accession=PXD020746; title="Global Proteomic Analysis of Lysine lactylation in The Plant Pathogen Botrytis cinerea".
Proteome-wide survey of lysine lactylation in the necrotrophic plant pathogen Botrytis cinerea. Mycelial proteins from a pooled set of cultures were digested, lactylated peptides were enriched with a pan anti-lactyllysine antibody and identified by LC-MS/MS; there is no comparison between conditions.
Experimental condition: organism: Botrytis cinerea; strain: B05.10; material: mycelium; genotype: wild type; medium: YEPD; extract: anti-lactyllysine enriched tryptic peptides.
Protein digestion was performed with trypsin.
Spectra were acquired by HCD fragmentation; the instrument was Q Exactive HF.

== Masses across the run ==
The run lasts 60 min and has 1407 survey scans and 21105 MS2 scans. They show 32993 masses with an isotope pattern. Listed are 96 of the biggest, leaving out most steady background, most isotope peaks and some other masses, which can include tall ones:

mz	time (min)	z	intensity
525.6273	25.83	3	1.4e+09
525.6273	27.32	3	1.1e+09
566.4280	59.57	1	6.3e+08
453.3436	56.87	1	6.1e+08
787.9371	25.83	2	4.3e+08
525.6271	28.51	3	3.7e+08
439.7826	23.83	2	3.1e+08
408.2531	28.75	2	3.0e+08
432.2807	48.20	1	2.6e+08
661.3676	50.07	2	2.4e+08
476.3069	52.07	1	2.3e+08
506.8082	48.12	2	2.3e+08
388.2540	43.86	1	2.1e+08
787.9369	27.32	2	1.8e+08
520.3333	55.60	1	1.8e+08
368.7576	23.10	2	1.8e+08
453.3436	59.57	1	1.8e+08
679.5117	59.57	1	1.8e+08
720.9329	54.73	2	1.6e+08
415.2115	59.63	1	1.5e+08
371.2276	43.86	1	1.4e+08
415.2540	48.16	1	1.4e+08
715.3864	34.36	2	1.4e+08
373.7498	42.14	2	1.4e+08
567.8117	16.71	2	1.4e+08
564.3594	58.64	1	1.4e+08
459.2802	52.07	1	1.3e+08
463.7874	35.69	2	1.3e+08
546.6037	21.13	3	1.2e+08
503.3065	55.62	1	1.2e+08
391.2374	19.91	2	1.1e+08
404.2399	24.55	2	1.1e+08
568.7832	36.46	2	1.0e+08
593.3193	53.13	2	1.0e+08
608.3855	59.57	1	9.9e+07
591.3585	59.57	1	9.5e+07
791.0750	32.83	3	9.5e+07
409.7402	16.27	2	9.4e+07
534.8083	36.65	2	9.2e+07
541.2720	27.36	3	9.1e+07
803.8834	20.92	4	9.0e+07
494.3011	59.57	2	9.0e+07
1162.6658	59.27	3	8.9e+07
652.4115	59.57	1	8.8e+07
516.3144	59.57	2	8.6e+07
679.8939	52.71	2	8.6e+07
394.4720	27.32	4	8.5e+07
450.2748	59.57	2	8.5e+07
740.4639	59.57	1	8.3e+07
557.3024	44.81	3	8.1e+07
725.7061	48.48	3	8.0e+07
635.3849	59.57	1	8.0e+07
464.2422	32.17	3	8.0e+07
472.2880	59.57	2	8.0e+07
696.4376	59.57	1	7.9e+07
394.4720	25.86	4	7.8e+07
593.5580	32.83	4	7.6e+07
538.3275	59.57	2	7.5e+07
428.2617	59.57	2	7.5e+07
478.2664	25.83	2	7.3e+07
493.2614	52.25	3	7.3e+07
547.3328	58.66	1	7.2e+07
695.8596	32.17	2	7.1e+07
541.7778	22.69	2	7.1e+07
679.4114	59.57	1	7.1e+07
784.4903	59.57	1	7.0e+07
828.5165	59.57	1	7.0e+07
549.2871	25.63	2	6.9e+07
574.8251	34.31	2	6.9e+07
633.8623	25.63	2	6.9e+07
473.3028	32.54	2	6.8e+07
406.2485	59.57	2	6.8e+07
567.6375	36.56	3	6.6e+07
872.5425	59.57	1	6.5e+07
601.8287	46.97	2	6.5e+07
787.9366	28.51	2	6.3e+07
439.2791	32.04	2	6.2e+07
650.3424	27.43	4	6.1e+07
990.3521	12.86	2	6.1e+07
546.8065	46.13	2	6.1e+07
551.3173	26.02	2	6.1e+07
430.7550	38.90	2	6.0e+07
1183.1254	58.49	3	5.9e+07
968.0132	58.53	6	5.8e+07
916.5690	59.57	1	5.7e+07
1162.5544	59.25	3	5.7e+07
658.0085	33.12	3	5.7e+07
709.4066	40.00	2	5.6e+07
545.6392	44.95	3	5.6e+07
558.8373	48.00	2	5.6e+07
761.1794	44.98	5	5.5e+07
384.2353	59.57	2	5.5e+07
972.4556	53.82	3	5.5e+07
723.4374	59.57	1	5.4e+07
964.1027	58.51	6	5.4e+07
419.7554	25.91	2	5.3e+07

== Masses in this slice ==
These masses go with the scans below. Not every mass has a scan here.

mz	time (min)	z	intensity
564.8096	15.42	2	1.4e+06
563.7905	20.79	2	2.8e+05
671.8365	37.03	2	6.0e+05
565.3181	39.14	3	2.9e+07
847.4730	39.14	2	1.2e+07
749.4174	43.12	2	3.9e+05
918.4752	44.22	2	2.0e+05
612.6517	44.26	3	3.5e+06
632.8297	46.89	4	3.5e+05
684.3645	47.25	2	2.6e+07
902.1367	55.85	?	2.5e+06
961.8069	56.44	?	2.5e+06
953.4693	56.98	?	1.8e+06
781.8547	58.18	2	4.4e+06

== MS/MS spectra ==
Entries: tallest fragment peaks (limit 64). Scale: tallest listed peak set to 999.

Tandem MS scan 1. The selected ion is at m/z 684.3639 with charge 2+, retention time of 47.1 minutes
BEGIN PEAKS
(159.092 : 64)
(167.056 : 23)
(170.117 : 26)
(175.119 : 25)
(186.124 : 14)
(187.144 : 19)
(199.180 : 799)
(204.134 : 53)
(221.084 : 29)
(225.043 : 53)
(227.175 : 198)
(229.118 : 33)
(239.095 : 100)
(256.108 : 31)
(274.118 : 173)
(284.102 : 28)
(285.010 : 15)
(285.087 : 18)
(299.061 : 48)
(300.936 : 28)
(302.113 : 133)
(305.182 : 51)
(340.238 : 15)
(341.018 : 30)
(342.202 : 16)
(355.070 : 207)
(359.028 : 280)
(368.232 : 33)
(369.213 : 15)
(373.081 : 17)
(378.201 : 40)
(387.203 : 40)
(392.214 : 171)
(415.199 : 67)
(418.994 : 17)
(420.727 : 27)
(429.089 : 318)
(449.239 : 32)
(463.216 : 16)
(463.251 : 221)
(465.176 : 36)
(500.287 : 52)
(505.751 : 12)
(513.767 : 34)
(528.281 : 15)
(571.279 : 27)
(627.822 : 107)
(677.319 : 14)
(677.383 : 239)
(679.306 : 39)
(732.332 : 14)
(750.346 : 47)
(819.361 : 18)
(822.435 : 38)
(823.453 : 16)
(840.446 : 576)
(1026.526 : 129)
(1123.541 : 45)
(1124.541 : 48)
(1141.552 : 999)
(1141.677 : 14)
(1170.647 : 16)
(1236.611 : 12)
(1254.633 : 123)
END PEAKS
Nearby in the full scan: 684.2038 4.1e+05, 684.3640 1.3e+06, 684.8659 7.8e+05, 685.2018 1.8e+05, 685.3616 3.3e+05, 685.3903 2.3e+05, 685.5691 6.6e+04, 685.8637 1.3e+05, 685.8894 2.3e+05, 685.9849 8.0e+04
First choice: ILDWYK[+86.0368]ASTGK (90%)
Explained peaks:
BEGIN PEAKS
(159.092 : 64) "W immonium"
(167.056 : 23) "?"
(170.117 : 26) "?"
(175.119 : 25) "?"
(186.124 : 14) "y2-H2O"
(187.144 : 19) "?"
(199.180 : 799) "a2"
(204.134 : 53) "y2"
(221.084 : 29) "?"
(225.043 : 53) "?"
(227.175 : 198) "b2"
(229.118 : 33) "LD internal"
(239.095 : 100) "?"
(256.108 : 31) "?"
(274.118 : 173) "DW-CO internal"
(284.102 : 28) "?"
(285.010 : 15) "?"
(285.087 : 18) "?"
(299.061 : 48) "?"
(300.936 : 28) "?"
(302.113 : 133) "DW internal"
(305.182 : 51) "y3"
(340.238 : 15) "?"
(341.018 : 30) "?"
(342.202 : 16) "b3"
(355.070 : 207) "?"
(359.028 : 280) "?"
(368.232 : 33) "?"
(369.213 : 15) "?"
(373.081 : 17) "?"
(378.201 : 40) "YK[+86.0368] internal"
(387.203 : 40) "?"
(392.214 : 171) "y4"
(415.199 : 67) "LDW internal"
(418.994 : 17) "?"
(420.727 : 27) "y7++"
(429.089 : 318) "?"
(449.239 : 32) "YK[+86.0368]A internal"
(463.216 : 16) "?"
(463.251 : 221) "y5"
(465.176 : 36) "DWY internal"
(500.287 : 52) "a4"
(505.751 : 12) "?"
(513.767 : 34) "y8++"
(528.281 : 15) "b4"
(571.279 : 27) "y9++"
(627.822 : 107) "y10++"
(677.319 : 14) "?"
(677.383 : 239) "y6"
(679.306 : 39) "DWYK[+86.0368] internal"
(732.332 : 14) "?"
(750.346 : 47) "?"
(819.361 : 18) "?"
(822.435 : 38) "y7-H2O"
(823.453 : 16) "?"
(840.446 : 576) "y7"
(1026.526 : 129) "y8"
(1123.541 : 45) "y9-H2O"
(1124.541 : 48) "y9-H2O isotope"
(1141.552 : 999) "y9"
(1141.677 : 14) "?"
(1170.647 : 16) "?"
(1236.611 : 12) "?"
(1254.633 : 123) "y10"
END PEAKS

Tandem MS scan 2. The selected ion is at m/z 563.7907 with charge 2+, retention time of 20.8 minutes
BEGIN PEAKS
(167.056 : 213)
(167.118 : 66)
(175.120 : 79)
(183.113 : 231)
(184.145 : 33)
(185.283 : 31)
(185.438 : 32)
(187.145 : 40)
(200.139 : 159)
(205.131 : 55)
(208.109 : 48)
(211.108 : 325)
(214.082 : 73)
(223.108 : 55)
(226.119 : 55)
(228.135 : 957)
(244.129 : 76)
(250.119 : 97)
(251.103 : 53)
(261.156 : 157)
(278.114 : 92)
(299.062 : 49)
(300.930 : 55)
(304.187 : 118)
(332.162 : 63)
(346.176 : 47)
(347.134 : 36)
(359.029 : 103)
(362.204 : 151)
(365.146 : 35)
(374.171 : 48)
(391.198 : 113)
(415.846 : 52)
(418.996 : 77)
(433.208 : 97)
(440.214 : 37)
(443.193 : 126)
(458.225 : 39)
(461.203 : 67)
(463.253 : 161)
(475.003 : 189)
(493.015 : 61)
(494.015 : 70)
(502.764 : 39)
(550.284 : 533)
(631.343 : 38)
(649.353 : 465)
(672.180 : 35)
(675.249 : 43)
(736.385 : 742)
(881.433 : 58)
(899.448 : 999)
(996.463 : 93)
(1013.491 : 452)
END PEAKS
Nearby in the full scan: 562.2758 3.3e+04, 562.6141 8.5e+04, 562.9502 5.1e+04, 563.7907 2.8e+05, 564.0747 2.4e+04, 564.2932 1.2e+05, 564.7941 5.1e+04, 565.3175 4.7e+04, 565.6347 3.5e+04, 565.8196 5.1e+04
First choice: INYSVSTTNK (99%)
Explained peaks:
BEGIN PEAKS
(167.056 : 213) "?"
(167.118 : 66) "?"
(175.120 : 79) "?"
(183.113 : 231) "?"
(184.145 : 33) "?"
(185.283 : 31) "?"
(185.438 : 32) "?"
(187.145 : 40) "?"
(200.139 : 159) "a2"
(205.131 : 55) "?"
(208.109 : 48) "?"
(211.108 : 325) "b2-NH3"
(214.082 : 73) "?"
(223.108 : 55) "YS-CO internal"
(226.119 : 55) "?"
(228.135 : 957) "b2"
(244.129 : 76) "y2-NH3"
(250.119 : 97) "NY-CO internal"
(251.103 : 53) "YS internal"
(261.156 : 157) "y2"
(278.114 : 92) "NY internal"
(299.062 : 49) "?"
(300.930 : 55) "?"
(304.187 : 118) "?"
(332.162 : 63) "?"
(346.176 : 47) "?"
(347.134 : 36) "NYS-H2O internal"
(359.029 : 103) "?"
(362.204 : 151) "y3"
(365.146 : 35) "NYS internal"
(374.171 : 48) "b3-NH3"
(391.198 : 113) "b3"
(415.846 : 52) "?"
(418.996 : 77) "?"
(433.208 : 97) "?"
(440.214 : 37) "?"
(443.193 : 126) "?"
(458.225 : 39) "?"
(461.203 : 67) "b4-NH3"
(463.253 : 161) "y4"
(475.003 : 189) "?"
(493.015 : 61) "?"
(494.015 : 70) "?"
(502.764 : 39) "?"
(550.284 : 533) "y5"
(631.343 : 38) "y6-H2O"
(649.353 : 465) "y6"
(672.180 : 35) "?"
(675.249 : 43) "?"
(736.385 : 742) "y7"
(881.433 : 58) "y8-H2O"
(899.448 : 999) "y8"
(996.463 : 93) "y9-NH3"
(1013.491 : 452) "y9"
END PEAKS

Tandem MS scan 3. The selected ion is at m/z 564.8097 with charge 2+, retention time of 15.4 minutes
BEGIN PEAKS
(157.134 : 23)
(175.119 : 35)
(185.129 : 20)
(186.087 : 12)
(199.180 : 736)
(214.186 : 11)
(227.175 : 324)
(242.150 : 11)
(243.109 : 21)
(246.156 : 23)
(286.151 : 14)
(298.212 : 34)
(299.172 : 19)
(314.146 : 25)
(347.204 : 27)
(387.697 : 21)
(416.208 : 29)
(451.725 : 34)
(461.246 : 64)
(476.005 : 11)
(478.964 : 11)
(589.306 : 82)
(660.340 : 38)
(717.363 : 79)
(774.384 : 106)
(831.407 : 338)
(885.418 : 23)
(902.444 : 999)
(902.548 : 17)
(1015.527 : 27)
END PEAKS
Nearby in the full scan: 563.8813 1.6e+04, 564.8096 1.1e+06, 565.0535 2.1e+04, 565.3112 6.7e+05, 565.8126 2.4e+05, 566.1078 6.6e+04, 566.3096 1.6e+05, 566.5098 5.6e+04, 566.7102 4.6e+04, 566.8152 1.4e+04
First choice: LIAGGGAQNTAR (99%)
Explained peaks:
BEGIN PEAKS
(157.134 : 23) "IA-CO internal"
(175.119 : 35) "y1"
(185.129 : 20) "IA internal"
(186.087 : 12) "AGG internal"
(199.180 : 736) "a2"
(214.186 : 11) "?"
(227.175 : 324) "b2"
(242.150 : 11) "IAG internal"
(243.109 : 21) "QN internal"
(246.156 : 23) "y2"
(286.151 : 14) "?"
(298.212 : 34) "b3"
(299.172 : 19) "IAGG internal"
(314.146 : 25) "AQN internal"
(347.204 : 27) "y3"
(387.697 : 21) "y8++"
(416.208 : 29) "y9++"
(451.725 : 34) "y10++"
(461.246 : 64) "y4"
(476.005 : 11) "?"
(478.964 : 11) "?"
(589.306 : 82) "y5"
(660.340 : 38) "y6"
(717.363 : 79) "y7"
(774.384 : 106) "y8"
(831.407 : 338) "y9"
(885.418 : 23) "y10-NH3"
(902.444 : 999) "y10"
(902.548 : 17) "?"
(1015.527 : 27) "y11"
END PEAKS

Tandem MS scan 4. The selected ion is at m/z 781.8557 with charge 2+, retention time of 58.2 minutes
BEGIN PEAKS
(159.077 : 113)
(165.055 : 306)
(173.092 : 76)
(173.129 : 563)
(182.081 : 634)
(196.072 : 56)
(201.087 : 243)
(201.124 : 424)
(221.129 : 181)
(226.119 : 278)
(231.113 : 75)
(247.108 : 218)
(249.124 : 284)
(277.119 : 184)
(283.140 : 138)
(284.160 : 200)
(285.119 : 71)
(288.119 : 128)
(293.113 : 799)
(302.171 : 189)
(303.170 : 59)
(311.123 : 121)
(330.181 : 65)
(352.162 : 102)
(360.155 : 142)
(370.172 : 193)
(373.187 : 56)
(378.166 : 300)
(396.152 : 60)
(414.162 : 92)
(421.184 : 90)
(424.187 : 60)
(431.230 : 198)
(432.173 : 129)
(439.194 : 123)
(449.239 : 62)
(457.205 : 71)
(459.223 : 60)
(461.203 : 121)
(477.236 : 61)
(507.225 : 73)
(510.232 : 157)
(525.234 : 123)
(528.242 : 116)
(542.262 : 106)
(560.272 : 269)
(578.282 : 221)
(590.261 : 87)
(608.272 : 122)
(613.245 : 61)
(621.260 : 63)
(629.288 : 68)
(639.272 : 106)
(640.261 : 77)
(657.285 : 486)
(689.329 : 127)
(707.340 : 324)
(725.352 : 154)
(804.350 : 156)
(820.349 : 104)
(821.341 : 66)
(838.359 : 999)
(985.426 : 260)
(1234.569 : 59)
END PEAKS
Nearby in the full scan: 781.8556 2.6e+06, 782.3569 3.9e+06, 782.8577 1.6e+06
First choice: TVTFEFPQGSSAEY (99%)
Explained peaks:
BEGIN PEAKS
(159.077 : 113) "SA internal"
(165.055 : 306) "?"
(173.092 : 76) "AE-CO internal"
(173.129 : 563) "a2"
(182.081 : 634) "y1"
(196.072 : 56) "?"
(201.087 : 243) "AE internal"
(201.124 : 424) "b2"
(221.129 : 181) "TF-CO internal"
(226.119 : 278) "PQ internal"
(231.113 : 75) "TF-H2O internal"
(247.108 : 218) "?"
(249.124 : 284) "TF internal"
(277.119 : 184) "FE internal"
(283.140 : 138) "PQG internal"
(284.160 : 200) "b3-H2O"
(285.119 : 71) "?"
(288.119 : 128) "SAE internal"
(293.113 : 799) "y2-H2O"
(302.171 : 189) "b3"
(303.170 : 59) "?"
(311.123 : 121) "y2"
(330.181 : 65) "?"
(352.162 : 102) "?"
(360.155 : 142) "TFE-H2O internal"
(370.172 : 193) "PQGS internal"
(373.187 : 56) "FPQ internal"
(378.166 : 300) "TFE internal"
(396.152 : 60) "?"
(414.162 : 92) "?"
(421.184 : 90) "?"
(424.187 : 60) "FEF internal"
(431.230 : 198) "b4-H2O"
(432.173 : 129) "?"
(439.194 : 123) "?"
(449.239 : 62) "b4"
(457.205 : 71) "PQGSS internal"
(459.223 : 60) "?"
(461.203 : 121) "?"
(477.236 : 61) "VTFE internal"
(507.225 : 73) "?"
(510.232 : 157) "?"
(525.234 : 123) "TFEF internal"
(528.242 : 116) "PQGSSA internal"
(542.262 : 106) "?"
(560.272 : 269) "b5-H2O"
(578.282 : 221) "b5"
(590.261 : 87) "?"
(608.272 : 122) "?"
(613.245 : 61) "y6"
(621.260 : 63) "?"
(629.288 : 68) "?"
(639.272 : 106) "?"
(640.261 : 77) "?"
(657.285 : 486) "?"
(689.329 : 127) "?"
(707.340 : 324) "b6-H2O"
(725.352 : 154) "b6"
(804.350 : 156) "?"
(820.349 : 104) "y8-H2O"
(821.341 : 66) "?"
(838.359 : 999) "y8"
(985.426 : 260) "y9"
(1234.569 : 59) "b12-H2O"
END PEAKS

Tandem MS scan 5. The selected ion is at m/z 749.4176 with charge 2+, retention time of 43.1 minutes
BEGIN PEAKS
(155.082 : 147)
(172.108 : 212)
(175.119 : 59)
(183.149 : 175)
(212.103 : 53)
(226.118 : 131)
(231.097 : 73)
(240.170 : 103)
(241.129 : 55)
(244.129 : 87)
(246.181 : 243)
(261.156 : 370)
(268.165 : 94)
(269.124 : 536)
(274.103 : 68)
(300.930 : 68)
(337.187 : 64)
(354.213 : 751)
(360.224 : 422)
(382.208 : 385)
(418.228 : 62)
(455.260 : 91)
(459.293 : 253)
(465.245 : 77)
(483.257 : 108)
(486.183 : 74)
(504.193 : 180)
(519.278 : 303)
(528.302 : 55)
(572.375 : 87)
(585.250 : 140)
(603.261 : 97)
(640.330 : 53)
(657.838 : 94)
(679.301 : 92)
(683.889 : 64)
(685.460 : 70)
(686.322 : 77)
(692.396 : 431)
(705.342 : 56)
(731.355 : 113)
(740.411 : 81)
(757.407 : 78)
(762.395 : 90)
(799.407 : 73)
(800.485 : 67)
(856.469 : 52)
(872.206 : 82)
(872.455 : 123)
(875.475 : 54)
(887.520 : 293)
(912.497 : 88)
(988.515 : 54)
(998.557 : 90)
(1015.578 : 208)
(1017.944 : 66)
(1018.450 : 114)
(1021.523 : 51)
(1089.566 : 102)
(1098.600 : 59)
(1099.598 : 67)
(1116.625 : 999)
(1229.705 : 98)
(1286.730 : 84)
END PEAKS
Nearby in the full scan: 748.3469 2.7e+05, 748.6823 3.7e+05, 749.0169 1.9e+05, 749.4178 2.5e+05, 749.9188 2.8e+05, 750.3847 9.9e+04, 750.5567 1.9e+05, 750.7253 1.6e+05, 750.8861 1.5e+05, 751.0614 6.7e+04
First choice: GGPGITQSDLLVVNK (99%)
Explained peaks:
BEGIN PEAKS
(155.082 : 147) "GP internal"
(172.108 : 212) "?"
(175.119 : 59) "?"
(183.149 : 175) "?"
(212.103 : 53) "b3"
(226.118 : 131) "?"
(231.097 : 73) "?"
(240.170 : 103) "?"
(241.129 : 55) "a4"
(244.129 : 87) "y2-NH3"
(246.181 : 243) "?"
(261.156 : 370) "y2"
(268.165 : 94) "PGI internal"
(269.124 : 536) "b4"
(274.103 : 68) "?"
(300.930 : 68) "?"
(337.187 : 64) "?"
(354.213 : 751) "a5"
(360.224 : 422) "y3"
(382.208 : 385) "b5"
(418.228 : 62) "?"
(455.260 : 91) "a6"
(459.293 : 253) "y4"
(465.245 : 77) "b6-H2O"
(483.257 : 108) "b6"
(486.183 : 74) "?"
(504.193 : 180) "?"
(519.278 : 303) "?"
(528.302 : 55) "?"
(572.375 : 87) "y5"
(585.250 : 140) "?"
(603.261 : 97) "?"
(640.330 : 53) "?"
(657.838 : 94) "?"
(679.301 : 92) "?"
(683.889 : 64) "y13-NH3++"
(685.460 : 70) "y6"
(686.322 : 77) "?"
(692.396 : 431) "y13++"
(705.342 : 56) "?"
(731.355 : 113) "?"
(740.411 : 81) "precursor-H2O++"
(757.407 : 78) "?"
(762.395 : 90) "?"
(799.407 : 73) "?"
(800.485 : 67) "y7"
(856.469 : 52) "?"
(872.206 : 82) "?"
(872.455 : 123) "?"
(875.475 : 54) "?"
(887.520 : 293) "y8"
(912.497 : 88) "?"
(988.515 : 54) "?"
(998.557 : 90) "y9-NH3"
(1015.578 : 208) "y9"
(1017.944 : 66) "?"
(1018.450 : 114) "?"
(1021.523 : 51) "b11-H2O"
(1089.566 : 102) "?"
(1098.600 : 59) "?"
(1099.598 : 67) "y10-NH3"
(1116.625 : 999) "y10"
(1229.705 : 98) "y11"
(1286.730 : 84) "y12"
END PEAKS

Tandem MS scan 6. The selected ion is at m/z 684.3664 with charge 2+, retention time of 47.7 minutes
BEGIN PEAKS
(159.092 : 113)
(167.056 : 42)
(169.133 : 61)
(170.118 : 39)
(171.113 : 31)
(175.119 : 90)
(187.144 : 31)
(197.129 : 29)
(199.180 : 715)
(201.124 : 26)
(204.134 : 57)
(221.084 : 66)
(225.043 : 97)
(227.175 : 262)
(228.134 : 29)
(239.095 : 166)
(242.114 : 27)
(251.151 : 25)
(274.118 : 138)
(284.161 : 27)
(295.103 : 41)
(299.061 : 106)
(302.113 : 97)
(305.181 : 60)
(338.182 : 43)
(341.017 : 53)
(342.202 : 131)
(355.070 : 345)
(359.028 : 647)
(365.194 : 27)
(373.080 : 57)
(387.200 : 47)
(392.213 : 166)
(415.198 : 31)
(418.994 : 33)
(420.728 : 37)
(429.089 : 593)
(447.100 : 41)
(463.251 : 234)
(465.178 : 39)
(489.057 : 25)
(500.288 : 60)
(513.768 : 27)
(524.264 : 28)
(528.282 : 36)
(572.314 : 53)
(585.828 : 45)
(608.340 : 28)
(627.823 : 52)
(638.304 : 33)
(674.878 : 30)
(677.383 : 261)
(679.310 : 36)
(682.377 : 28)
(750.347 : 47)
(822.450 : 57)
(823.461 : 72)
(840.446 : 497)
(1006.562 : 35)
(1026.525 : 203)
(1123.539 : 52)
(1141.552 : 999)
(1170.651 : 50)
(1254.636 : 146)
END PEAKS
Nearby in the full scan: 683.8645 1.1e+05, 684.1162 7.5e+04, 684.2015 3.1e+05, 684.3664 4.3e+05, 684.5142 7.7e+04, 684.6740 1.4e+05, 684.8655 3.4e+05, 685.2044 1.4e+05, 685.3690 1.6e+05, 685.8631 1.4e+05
Same precursor as scan 1. The peaks in common include that scan's y6, y7, y7++, y8, y8++, y9, y10 and y10++.
First choice: ILDWYK[+86.0368]ASTGK (90%)
Explained peaks:
BEGIN PEAKS
(159.092 : 113) "W immonium"
(167.056 : 42) "?"
(169.133 : 61) "?"
(170.118 : 39) "?"
(171.113 : 31) "?"
(175.119 : 90) "?"
(187.144 : 31) "?"
(197.129 : 29) "?"
(199.180 : 715) "a2"
(201.124 : 26) "?"
(204.134 : 57) "y2"
(221.084 : 66) "?"
(225.043 : 97) "?"
(227.175 : 262) "b2"
(228.134 : 29) "?"
(239.095 : 166) "?"
(242.114 : 27) "?"
(251.151 : 25) "?"
(274.118 : 138) "DW-CO internal"
(284.161 : 27) "?"
(295.103 : 41) "?"
(299.061 : 106) "?"
(302.113 : 97) "DW internal"
(305.181 : 60) "y3"
(338.182 : 43) "?"
(341.017 : 53) "?"
(342.202 : 131) "b3"
(355.070 : 345) "?"
(359.028 : 647) "?"
(365.194 : 27) "?"
(373.080 : 57) "?"
(387.200 : 47) "?"
(392.213 : 166) "y4"
(415.198 : 31) "LDW internal"
(418.994 : 33) "?"
(420.728 : 37) "y7++"
(429.089 : 593) "?"
(447.100 : 41) "?"
(463.251 : 234) "y5"
(465.178 : 39) "DWY internal"
(489.057 : 25) "?"
(500.288 : 60) "a4"
(513.768 : 27) "y8++"
(524.264 : 28) "?"
(528.282 : 36) "b4"
(572.314 : 53) "?"
(585.828 : 45) "?"
(608.340 : 28) "?"
(627.823 : 52) "y10++"
(638.304 : 33) "?"
(674.878 : 30) "?"
(677.383 : 261) "y6"
(679.310 : 36) "DWYK[+86.0368] internal"
(682.377 : 28) "?"
(750.347 : 47) "?"
(822.450 : 57) "?"
(823.461 : 72) "?"
(840.446 : 497) "y7"
(1006.562 : 35) "?"
(1026.525 : 203) "y8"
(1123.539 : 52) "y9-H2O"
(1141.552 : 999) "y9"
(1170.651 : 50) "?"
(1254.636 : 146) "y10"
END PEAKS

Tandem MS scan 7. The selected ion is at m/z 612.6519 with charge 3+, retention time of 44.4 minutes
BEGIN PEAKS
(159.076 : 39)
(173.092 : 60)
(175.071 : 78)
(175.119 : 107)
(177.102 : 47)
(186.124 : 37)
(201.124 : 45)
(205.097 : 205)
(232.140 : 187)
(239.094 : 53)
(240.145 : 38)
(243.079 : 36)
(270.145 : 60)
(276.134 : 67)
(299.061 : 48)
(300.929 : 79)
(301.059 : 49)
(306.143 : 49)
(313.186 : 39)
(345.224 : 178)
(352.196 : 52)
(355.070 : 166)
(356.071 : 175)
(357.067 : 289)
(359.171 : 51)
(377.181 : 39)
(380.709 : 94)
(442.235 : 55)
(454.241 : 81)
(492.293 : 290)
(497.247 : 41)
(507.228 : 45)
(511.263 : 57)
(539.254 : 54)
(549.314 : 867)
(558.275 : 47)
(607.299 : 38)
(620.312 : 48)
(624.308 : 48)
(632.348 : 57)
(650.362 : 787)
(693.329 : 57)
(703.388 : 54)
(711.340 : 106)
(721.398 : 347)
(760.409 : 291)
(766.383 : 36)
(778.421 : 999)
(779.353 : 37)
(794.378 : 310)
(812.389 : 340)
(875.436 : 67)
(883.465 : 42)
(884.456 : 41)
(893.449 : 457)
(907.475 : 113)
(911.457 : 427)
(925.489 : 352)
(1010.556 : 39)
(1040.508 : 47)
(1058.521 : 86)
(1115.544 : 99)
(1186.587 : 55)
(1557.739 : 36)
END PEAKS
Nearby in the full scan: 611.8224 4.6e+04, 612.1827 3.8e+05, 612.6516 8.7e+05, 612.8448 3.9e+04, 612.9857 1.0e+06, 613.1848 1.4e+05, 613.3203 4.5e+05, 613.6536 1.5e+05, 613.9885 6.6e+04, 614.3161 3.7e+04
First choice: SSLGGHTATVFGATGFLGR (99%)
Explained peaks:
BEGIN PEAKS
(159.076 : 39) "TG internal"
(173.092 : 60) "TA internal"
(175.071 : 78) "b2"
(175.119 : 107) "y1"
(177.102 : 47) "FG-CO internal"
(186.124 : 37) "?"
(201.124 : 45) "SL internal"
(205.097 : 205) "FG internal"
(232.140 : 187) "y2"
(239.094 : 53) "?"
(240.145 : 38) "?"
(243.079 : 36) "?"
(270.145 : 60) "b3-H2O"
(276.134 : 67) "FGA internal"
(299.061 : 48) "?"
(300.929 : 79) "?"
(301.059 : 49) "?"
(306.143 : 49) "TGF internal"
(313.186 : 39) "?"
(345.224 : 178) "y3"
(352.196 : 52) "y7-H2O++"
(355.070 : 166) "?"
(356.071 : 175) "?"
(357.067 : 289) "?"
(359.171 : 51) "?"
(377.181 : 39) "FGAT internal"
(380.709 : 94) "y8-H2O++"
(442.235 : 55) "?"
(454.241 : 81) "y9-H2O++"
(492.293 : 290) "y4"
(497.247 : 41) "?"
(507.228 : 45) "?"
(511.263 : 57) "a6"
(539.254 : 54) "b6"
(549.314 : 867) "y5"
(558.275 : 47) "b12++"
(607.299 : 38) "?"
(620.312 : 48) "?"
(624.308 : 48) "?"
(632.348 : 57) "y6-H2O"
(650.362 : 787) "y6"
(693.329 : 57) "b8-H2O"
(703.388 : 54) "y7-H2O"
(711.340 : 106) "b8"
(721.398 : 347) "y7"
(760.409 : 291) "y8-H2O"
(766.383 : 36) "y16-NH3++"
(778.421 : 999) "y8"
(779.353 : 37) "?"
(794.378 : 310) "b9-H2O"
(812.389 : 340) "b9"
(875.436 : 67) "?"
(883.465 : 42) "a10"
(884.456 : 41) "?"
(893.449 : 457) "b10-H2O"
(907.475 : 113) "y9-H2O"
(911.457 : 427) "b10"
(925.489 : 352) "y9"
(1010.556 : 39) "?"
(1040.508 : 47) "b11-H2O"
(1058.521 : 86) "b11"
(1115.544 : 99) "b12"
(1186.587 : 55) "b13"
(1557.739 : 36) "?"
END PEAKS

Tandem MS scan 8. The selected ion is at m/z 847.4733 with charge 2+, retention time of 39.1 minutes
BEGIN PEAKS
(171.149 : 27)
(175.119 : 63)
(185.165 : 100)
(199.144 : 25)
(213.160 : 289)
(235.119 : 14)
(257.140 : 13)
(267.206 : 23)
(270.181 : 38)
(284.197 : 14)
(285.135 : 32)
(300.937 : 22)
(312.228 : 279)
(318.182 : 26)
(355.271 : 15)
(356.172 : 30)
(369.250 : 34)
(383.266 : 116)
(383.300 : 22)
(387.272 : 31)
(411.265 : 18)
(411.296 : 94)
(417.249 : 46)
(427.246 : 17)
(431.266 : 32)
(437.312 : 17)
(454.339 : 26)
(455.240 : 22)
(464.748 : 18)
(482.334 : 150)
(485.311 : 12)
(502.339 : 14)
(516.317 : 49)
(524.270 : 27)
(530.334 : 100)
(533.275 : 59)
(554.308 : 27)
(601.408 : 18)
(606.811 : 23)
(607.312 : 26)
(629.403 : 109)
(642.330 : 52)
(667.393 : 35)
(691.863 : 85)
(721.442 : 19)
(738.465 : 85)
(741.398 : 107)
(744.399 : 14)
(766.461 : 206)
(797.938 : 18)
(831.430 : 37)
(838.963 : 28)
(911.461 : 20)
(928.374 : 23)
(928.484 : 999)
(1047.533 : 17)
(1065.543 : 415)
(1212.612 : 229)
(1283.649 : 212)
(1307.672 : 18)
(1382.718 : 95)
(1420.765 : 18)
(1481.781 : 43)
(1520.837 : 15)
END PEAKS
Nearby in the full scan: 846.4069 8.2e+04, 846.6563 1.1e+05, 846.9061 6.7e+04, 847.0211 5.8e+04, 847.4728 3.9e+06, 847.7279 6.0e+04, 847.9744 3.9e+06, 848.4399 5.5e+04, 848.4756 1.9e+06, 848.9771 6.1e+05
First choice: VIVVAFHPSNNELVR (99%)
Explained peaks:
BEGIN PEAKS
(171.149 : 27) "VV-CO internal"
(175.119 : 63) "y1"
(185.165 : 100) "a2"
(199.144 : 25) "VV internal"
(213.160 : 289) "b2"
(235.119 : 14) "HP internal"
(257.140 : 13) "FH-CO internal"
(267.206 : 23) "?"
(270.181 : 38) "VVA internal"
(284.197 : 14) "?"
(285.135 : 32) "FH internal"
(300.937 : 22) "?"
(312.228 : 279) "b3"
(318.182 : 26) "VAF internal"
(355.271 : 15) "?"
(356.172 : 30) "AFH internal"
(369.250 : 34) "?"
(383.266 : 116) "IVVA internal"
(383.300 : 22) "a4"
(387.272 : 31) "y3"
(411.265 : 18) "?"
(411.296 : 94) "b4"
(417.249 : 46) "VVAF internal"
(427.246 : 17) "?"
(431.266 : 32) "?"
(437.312 : 17) "?"
(454.339 : 26) "a5"
(455.240 : 22) "VAFH internal"
(464.748 : 18) "y8++"
(482.334 : 150) "b5"
(485.311 : 12) "?"
(502.339 : 14) "?"
(516.317 : 49) "y4"
(524.270 : 27) "y9-H2O++"
(530.334 : 100) "?"
(533.275 : 59) "y9++"
(554.308 : 27) "?"
(601.408 : 18) "a6"
(606.811 : 23) "y10++"
(607.312 : 26) "y10++ isotope"
(629.403 : 109) "b6"
(642.330 : 52) "y11++"
(667.393 : 35) "?"
(691.863 : 85) "y12++"
(721.442 : 19) "?"
(738.465 : 85) "a7"
(741.398 : 107) "y13++"
(744.399 : 14) "y6"
(766.461 : 206) "b7"
(797.938 : 18) "y14++"
(831.430 : 37) "y7"
(838.963 : 28) "precursor-NH3++"
(911.461 : 20) "y8-NH3"
(928.374 : 23) "?"
(928.484 : 999) "y8"
(1047.533 : 17) "y9-H2O"
(1065.543 : 415) "y9"
(1212.612 : 229) "y10"
(1283.649 : 212) "y11"
(1307.672 : 18) "b12"
(1382.718 : 95) "y12"
(1420.765 : 18) "b13"
(1481.781 : 43) "y13"
(1520.837 : 15) "?"
END PEAKS

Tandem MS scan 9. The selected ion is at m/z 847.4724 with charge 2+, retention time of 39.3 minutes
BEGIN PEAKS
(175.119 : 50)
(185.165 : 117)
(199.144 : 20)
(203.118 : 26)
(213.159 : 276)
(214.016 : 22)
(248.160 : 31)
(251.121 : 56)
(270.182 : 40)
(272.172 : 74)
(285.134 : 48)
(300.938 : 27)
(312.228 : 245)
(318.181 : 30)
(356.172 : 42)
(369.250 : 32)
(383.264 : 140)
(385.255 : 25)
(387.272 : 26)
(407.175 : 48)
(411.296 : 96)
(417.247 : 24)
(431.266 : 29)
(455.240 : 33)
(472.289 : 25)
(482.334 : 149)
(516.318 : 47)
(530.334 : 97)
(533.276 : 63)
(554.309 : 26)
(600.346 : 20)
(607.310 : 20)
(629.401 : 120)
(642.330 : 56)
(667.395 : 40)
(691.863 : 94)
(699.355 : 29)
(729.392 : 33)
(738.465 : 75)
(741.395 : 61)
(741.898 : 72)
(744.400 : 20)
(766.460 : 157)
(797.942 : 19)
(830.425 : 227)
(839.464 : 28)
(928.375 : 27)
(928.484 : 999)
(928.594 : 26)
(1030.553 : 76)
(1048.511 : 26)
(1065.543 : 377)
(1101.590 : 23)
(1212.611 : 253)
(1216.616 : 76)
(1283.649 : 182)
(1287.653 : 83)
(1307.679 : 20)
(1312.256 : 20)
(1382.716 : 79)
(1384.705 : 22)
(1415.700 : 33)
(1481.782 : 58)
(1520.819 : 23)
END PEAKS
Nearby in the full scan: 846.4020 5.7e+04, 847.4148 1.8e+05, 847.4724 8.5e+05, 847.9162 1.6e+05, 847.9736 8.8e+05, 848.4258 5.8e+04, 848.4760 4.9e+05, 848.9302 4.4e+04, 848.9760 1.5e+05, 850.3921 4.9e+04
Same precursor as scan 8 and at about the same time. Shared peaks include scan 8's y10, y11, y11++, y12, y12++, y13, y13++ and y14++.
First choice: VIVVAFHPSNNELVR (99%)
Explained peaks:
BEGIN PEAKS
(175.119 : 50) "y1"
(185.165 : 117) "a2"
(199.144 : 20) "VV internal"
(203.118 : 26) "?"
(213.159 : 276) "b2"
(214.016 : 22) "?"
(248.160 : 31) "?"
(251.121 : 56) "?"
(270.182 : 40) "VVA internal"
(272.172 : 74) "?"
(285.134 : 48) "FH internal"
(300.938 : 27) "?"
(312.228 : 245) "b3"
(318.181 : 30) "VAF internal"
(356.172 : 42) "AFH internal"
(369.250 : 32) "?"
(383.264 : 140) "IVVA internal"
(385.255 : 25) "?"
(387.272 : 26) "y3"
(407.175 : 48) "?"
(411.296 : 96) "b4"
(417.247 : 24) "VVAF internal"
(431.266 : 29) "?"
(455.240 : 33) "VAFH internal"
(472.289 : 25) "?"
(482.334 : 149) "b5"
(516.318 : 47) "y4"
(530.334 : 97) "?"
(533.276 : 63) "y9++"
(554.309 : 26) "?"
(600.346 : 20) "?"
(607.310 : 20) "?"
(629.401 : 120) "b6"
(642.330 : 56) "y11++"
(667.395 : 40) "?"
(691.863 : 94) "y12++"
(699.355 : 29) "?"
(729.392 : 33) "?"
(738.465 : 75) "a7"
(741.395 : 61) "y13++"
(741.898 : 72) "y13++ isotope"
(744.400 : 20) "y6"
(766.460 : 157) "b7"
(797.942 : 19) "y14++"
(830.425 : 227) "?"
(839.464 : 28) "?"
(928.375 : 27) "?"
(928.484 : 999) "y8"
(928.594 : 26) "?"
(1030.553 : 76) "?"
(1048.511 : 26) "y9-NH3"
(1065.543 : 377) "y9"
(1101.590 : 23) "?"
(1212.611 : 253) "y10"
(1216.616 : 76) "?"
(1283.649 : 182) "y11"
(1287.653 : 83) "?"
(1307.679 : 20) "b12"
(1312.256 : 20) "?"
(1382.716 : 79) "y12"
(1384.705 : 22) "?"
(1415.700 : 33) "?"
(1481.782 : 58) "y13"
(1520.819 : 23) "?"
END PEAKS

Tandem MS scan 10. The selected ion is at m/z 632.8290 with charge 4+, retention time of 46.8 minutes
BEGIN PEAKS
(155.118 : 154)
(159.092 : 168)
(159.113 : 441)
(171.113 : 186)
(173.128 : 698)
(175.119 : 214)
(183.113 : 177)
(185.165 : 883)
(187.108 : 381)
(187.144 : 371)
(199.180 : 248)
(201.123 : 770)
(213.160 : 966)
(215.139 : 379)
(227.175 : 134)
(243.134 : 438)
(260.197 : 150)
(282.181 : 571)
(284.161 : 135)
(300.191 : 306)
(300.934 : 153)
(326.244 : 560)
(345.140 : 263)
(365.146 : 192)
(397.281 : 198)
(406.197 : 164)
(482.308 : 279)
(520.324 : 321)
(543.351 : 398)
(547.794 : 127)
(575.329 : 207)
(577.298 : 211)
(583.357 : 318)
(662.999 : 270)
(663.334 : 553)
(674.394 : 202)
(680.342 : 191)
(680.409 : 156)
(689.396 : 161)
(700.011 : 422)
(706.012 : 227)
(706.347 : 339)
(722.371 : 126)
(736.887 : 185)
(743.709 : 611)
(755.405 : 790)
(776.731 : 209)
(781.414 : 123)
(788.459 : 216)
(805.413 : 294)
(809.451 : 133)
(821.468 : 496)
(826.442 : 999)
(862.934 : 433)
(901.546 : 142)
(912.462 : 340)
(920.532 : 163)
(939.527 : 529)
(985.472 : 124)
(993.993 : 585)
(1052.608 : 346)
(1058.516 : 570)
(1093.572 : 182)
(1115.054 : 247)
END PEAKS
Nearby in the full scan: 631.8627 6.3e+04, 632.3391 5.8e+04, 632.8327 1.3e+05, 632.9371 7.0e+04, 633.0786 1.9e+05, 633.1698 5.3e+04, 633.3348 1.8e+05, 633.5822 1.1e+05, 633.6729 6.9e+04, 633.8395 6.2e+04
First choice: LSVLEYVDHLHEHFEHPSVIK (99%)
Explained peaks:
BEGIN PEAKS
(155.118 : 154) "?"
(159.092 : 168) "?"
(159.113 : 441) "?"
(171.113 : 186) "?"
(173.128 : 698) "a2"
(175.119 : 214) "?"
(183.113 : 177) "b2-H2O"
(185.165 : 883) "?"
(187.108 : 381) "?"
(187.144 : 371) "?"
(199.180 : 248) "?"
(201.123 : 770) "b2"
(213.160 : 966) "?"
(215.139 : 379) "y4-NH3++"
(227.175 : 134) "?"
(243.134 : 438) "?"
(260.197 : 150) "y2"
(282.181 : 571) "b3-H2O"
(284.161 : 135) "PSV internal"
(300.191 : 306) "b3"
(300.934 : 153) "?"
(326.244 : 560) "?"
(345.140 : 263) "?"
(365.146 : 192) "?"
(397.281 : 198) "?"
(406.197 : 164) "LEY internal"
(482.308 : 279) "?"
(520.324 : 321) "?"
(543.351 : 398) "y5"
(547.794 : 127) "?"
(575.329 : 207) "?"
(577.298 : 211) "?"
(583.357 : 318) "?"
(662.999 : 270) "y16+++"
(663.334 : 553) "y16+++ isotope"
(674.394 : 202) "?"
(680.342 : 191) "y11++"
(680.409 : 156) "y6"
(689.396 : 161) "?"
(700.011 : 422) "?"
(706.012 : 227) "y17+++"
(706.347 : 339) "y17+++ isotope"
(722.371 : 126) "?"
(736.887 : 185) "y12++"
(743.709 : 611) "y18+++"
(755.405 : 790) "?"
(776.731 : 209) "y19+++"
(781.414 : 123) "?"
(788.459 : 216) "?"
(805.413 : 294) "y13++"
(809.451 : 133) "y7"
(821.468 : 496) "?"
(826.442 : 999) "?"
(862.934 : 433) "y14++"
(901.546 : 142) "?"
(912.462 : 340) "y15++"
(920.532 : 163) "?"
(939.527 : 529) "?"
(985.472 : 124) "y16-NH3++"
(993.993 : 585) "y16++"
(1052.608 : 346) "?"
(1058.516 : 570) "y17++"
(1093.572 : 182) "y9"
(1115.054 : 247) "y18++"
END PEAKS

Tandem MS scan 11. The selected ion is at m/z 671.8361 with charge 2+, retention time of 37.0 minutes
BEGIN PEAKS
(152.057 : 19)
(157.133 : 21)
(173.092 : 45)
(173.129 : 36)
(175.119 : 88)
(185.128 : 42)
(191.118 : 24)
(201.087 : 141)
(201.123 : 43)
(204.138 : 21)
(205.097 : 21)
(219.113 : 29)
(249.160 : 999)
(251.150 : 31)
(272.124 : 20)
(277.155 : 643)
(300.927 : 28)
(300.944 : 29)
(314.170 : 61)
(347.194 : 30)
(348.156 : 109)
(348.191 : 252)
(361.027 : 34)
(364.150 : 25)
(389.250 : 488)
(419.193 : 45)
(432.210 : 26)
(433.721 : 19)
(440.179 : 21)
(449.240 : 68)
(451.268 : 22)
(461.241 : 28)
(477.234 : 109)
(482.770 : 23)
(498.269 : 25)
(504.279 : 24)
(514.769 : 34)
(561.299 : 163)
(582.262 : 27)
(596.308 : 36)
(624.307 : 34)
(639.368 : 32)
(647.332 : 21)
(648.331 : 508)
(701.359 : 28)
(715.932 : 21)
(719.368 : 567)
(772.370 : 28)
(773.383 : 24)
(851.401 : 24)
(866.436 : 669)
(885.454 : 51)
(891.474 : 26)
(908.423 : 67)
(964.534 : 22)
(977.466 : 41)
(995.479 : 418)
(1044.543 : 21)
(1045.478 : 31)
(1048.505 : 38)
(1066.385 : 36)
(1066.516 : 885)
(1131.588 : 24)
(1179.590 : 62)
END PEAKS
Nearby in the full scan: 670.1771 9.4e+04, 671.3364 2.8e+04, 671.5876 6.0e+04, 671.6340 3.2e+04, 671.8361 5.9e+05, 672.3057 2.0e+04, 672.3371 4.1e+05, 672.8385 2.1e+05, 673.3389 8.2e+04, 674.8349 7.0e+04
First choice: YLAEFASGDK[+86.0368]R (90%)
Explained peaks:
BEGIN PEAKS
(152.057 : 19) "?"
(157.133 : 21) "LA-CO internal"
(173.092 : 45) "AE-CO internal"
(173.129 : 36) "?"
(175.119 : 88) "y1"
(185.128 : 42) "LA internal"
(191.118 : 24) "FA-CO internal"
(201.087 : 141) "AE internal"
(201.123 : 43) "?"
(204.138 : 21) "?"
(205.097 : 21) "?"
(219.113 : 29) "FA internal"
(249.160 : 999) "a2"
(251.150 : 31) "?"
(272.124 : 20) "?"
(277.155 : 643) "b2"
(300.927 : 28) "?"
(300.944 : 29) "?"
(314.170 : 61) "LAE internal"
(347.194 : 30) "?"
(348.156 : 109) "AEF internal"
(348.191 : 252) "b3"
(361.027 : 34) "?"
(364.150 : 25) "?"
(389.250 : 488) "y2"
(419.193 : 45) "AEFA internal"
(432.210 : 26) "?"
(433.721 : 19) "y7++"
(440.179 : 21) "?"
(449.240 : 68) "a4"
(451.268 : 22) "?"
(461.241 : 28) "LAEF internal"
(477.234 : 109) "b4"
(482.770 : 23) "?"
(498.269 : 25) "?"
(504.279 : 24) "y3"
(514.769 : 34) "?"
(561.299 : 163) "y4"
(582.262 : 27) "?"
(596.308 : 36) "a5"
(624.307 : 34) "b5"
(639.368 : 32) "?"
(647.332 : 21) "?"
(648.331 : 508) "y5"
(701.359 : 28) "y6-H2O"
(715.932 : 21) "?"
(719.368 : 567) "y6"
(772.370 : 28) "?"
(773.383 : 24) "?"
(851.401 : 24) "?"
(866.436 : 669) "y7"
(885.454 : 51) "?"
(891.474 : 26) "?"
(908.423 : 67) "?"
(964.534 : 22) "?"
(977.466 : 41) "y8-H2O"
(995.479 : 418) "y8"
(1044.543 : 21) "?"
(1045.478 : 31) "?"
(1048.505 : 38) "y9-H2O"
(1066.385 : 36) "?"
(1066.516 : 885) "y9"
(1131.588 : 24) "?"
(1179.590 : 62) "y10"
END PEAKS

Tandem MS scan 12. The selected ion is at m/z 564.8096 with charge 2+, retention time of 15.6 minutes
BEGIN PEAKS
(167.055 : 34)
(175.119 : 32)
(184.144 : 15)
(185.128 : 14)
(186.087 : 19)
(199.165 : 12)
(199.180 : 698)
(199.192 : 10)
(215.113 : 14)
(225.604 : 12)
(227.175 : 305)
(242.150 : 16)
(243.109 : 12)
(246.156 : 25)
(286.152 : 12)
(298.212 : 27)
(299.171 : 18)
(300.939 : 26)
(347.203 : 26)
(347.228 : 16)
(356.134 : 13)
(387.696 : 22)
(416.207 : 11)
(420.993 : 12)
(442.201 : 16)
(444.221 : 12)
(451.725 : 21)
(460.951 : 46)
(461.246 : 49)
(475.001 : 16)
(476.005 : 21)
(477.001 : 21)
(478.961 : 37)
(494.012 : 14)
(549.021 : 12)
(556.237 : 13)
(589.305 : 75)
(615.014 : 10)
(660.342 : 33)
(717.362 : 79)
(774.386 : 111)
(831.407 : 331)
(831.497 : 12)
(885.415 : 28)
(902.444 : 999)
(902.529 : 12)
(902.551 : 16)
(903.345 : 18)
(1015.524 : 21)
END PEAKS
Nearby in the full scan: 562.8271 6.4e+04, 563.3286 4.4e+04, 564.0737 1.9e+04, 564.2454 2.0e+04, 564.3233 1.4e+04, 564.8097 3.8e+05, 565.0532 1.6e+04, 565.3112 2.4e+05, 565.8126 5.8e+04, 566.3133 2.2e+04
The same precursor as scan 3 and at about the same time. Recurring here: scan 3's y7, y8, y8++, y9, y9++, y10, y10++ and y11.
First choice: LIAGGGAQNTAR (99%)
Explained peaks:
BEGIN PEAKS
(167.055 : 34) "?"
(175.119 : 32) "y1"
(184.144 : 15) "?"
(185.128 : 14) "IA internal"
(186.087 : 19) "AGG internal"
(199.165 : 12) "?"
(199.180 : 698) "a2"
(199.192 : 10) "?"
(215.113 : 14) "QN-CO internal"
(225.604 : 12) "?"
(227.175 : 305) "b2"
(242.150 : 16) "IAG internal"
(243.109 : 12) "QN internal"
(246.156 : 25) "y2"
(286.152 : 12) "?"
(298.212 : 27) "b3"
(299.171 : 18) "IAGG internal"
(300.939 : 26) "?"
(347.203 : 26) "y3"
(347.228 : 16) "?"
(356.134 : 13) "?"
(387.696 : 22) "y8++"
(416.207 : 11) "y9++"
(420.993 : 12) "?"
(442.201 : 16) "?"
(444.221 : 12) "y4-NH3"
(451.725 : 21) "y10++"
(460.951 : 46) "?"
(461.246 : 49) "y4"
(475.001 : 16) "?"
(476.005 : 21) "?"
(477.001 : 21) "?"
(478.961 : 37) "?"
(494.012 : 14) "?"
(549.021 : 12) "?"
(556.237 : 13) "?"
(589.305 : 75) "y5"
(615.014 : 10) "?"
(660.342 : 33) "y6"
(717.362 : 79) "y7"
(774.386 : 111) "y8"
(831.407 : 331) "y9"
(831.497 : 12) "?"
(885.415 : 28) "y10-NH3"
(902.444 : 999) "y10"
(902.529 : 12) "?"
(902.551 : 16) "?"
(903.345 : 18) "?"
(1015.524 : 21) "y11"
END PEAKS

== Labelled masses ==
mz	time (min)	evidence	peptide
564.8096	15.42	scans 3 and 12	LIAGGGAQNTAR
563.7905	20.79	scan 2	INYSVSTTNK
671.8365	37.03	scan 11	YLAEFASGDK[+86.0368]R
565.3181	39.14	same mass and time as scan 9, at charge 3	VIVVAFHPSNNELVR
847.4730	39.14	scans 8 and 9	VIVVAFHPSNNELVR
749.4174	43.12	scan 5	GGPGITQSDLLVVNK
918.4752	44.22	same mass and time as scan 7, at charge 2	SSLGGHTATVFGATGFLGR
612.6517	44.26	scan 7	SSLGGHTATVFGATGFLGR
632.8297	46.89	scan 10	LSVLEYVDHLHEHFEHPSVIK
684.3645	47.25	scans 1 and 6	ILDWYK[+86.0368]ASTGK
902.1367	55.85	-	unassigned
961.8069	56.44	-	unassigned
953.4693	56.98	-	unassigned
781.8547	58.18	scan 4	TVTFEFPQGSSAEY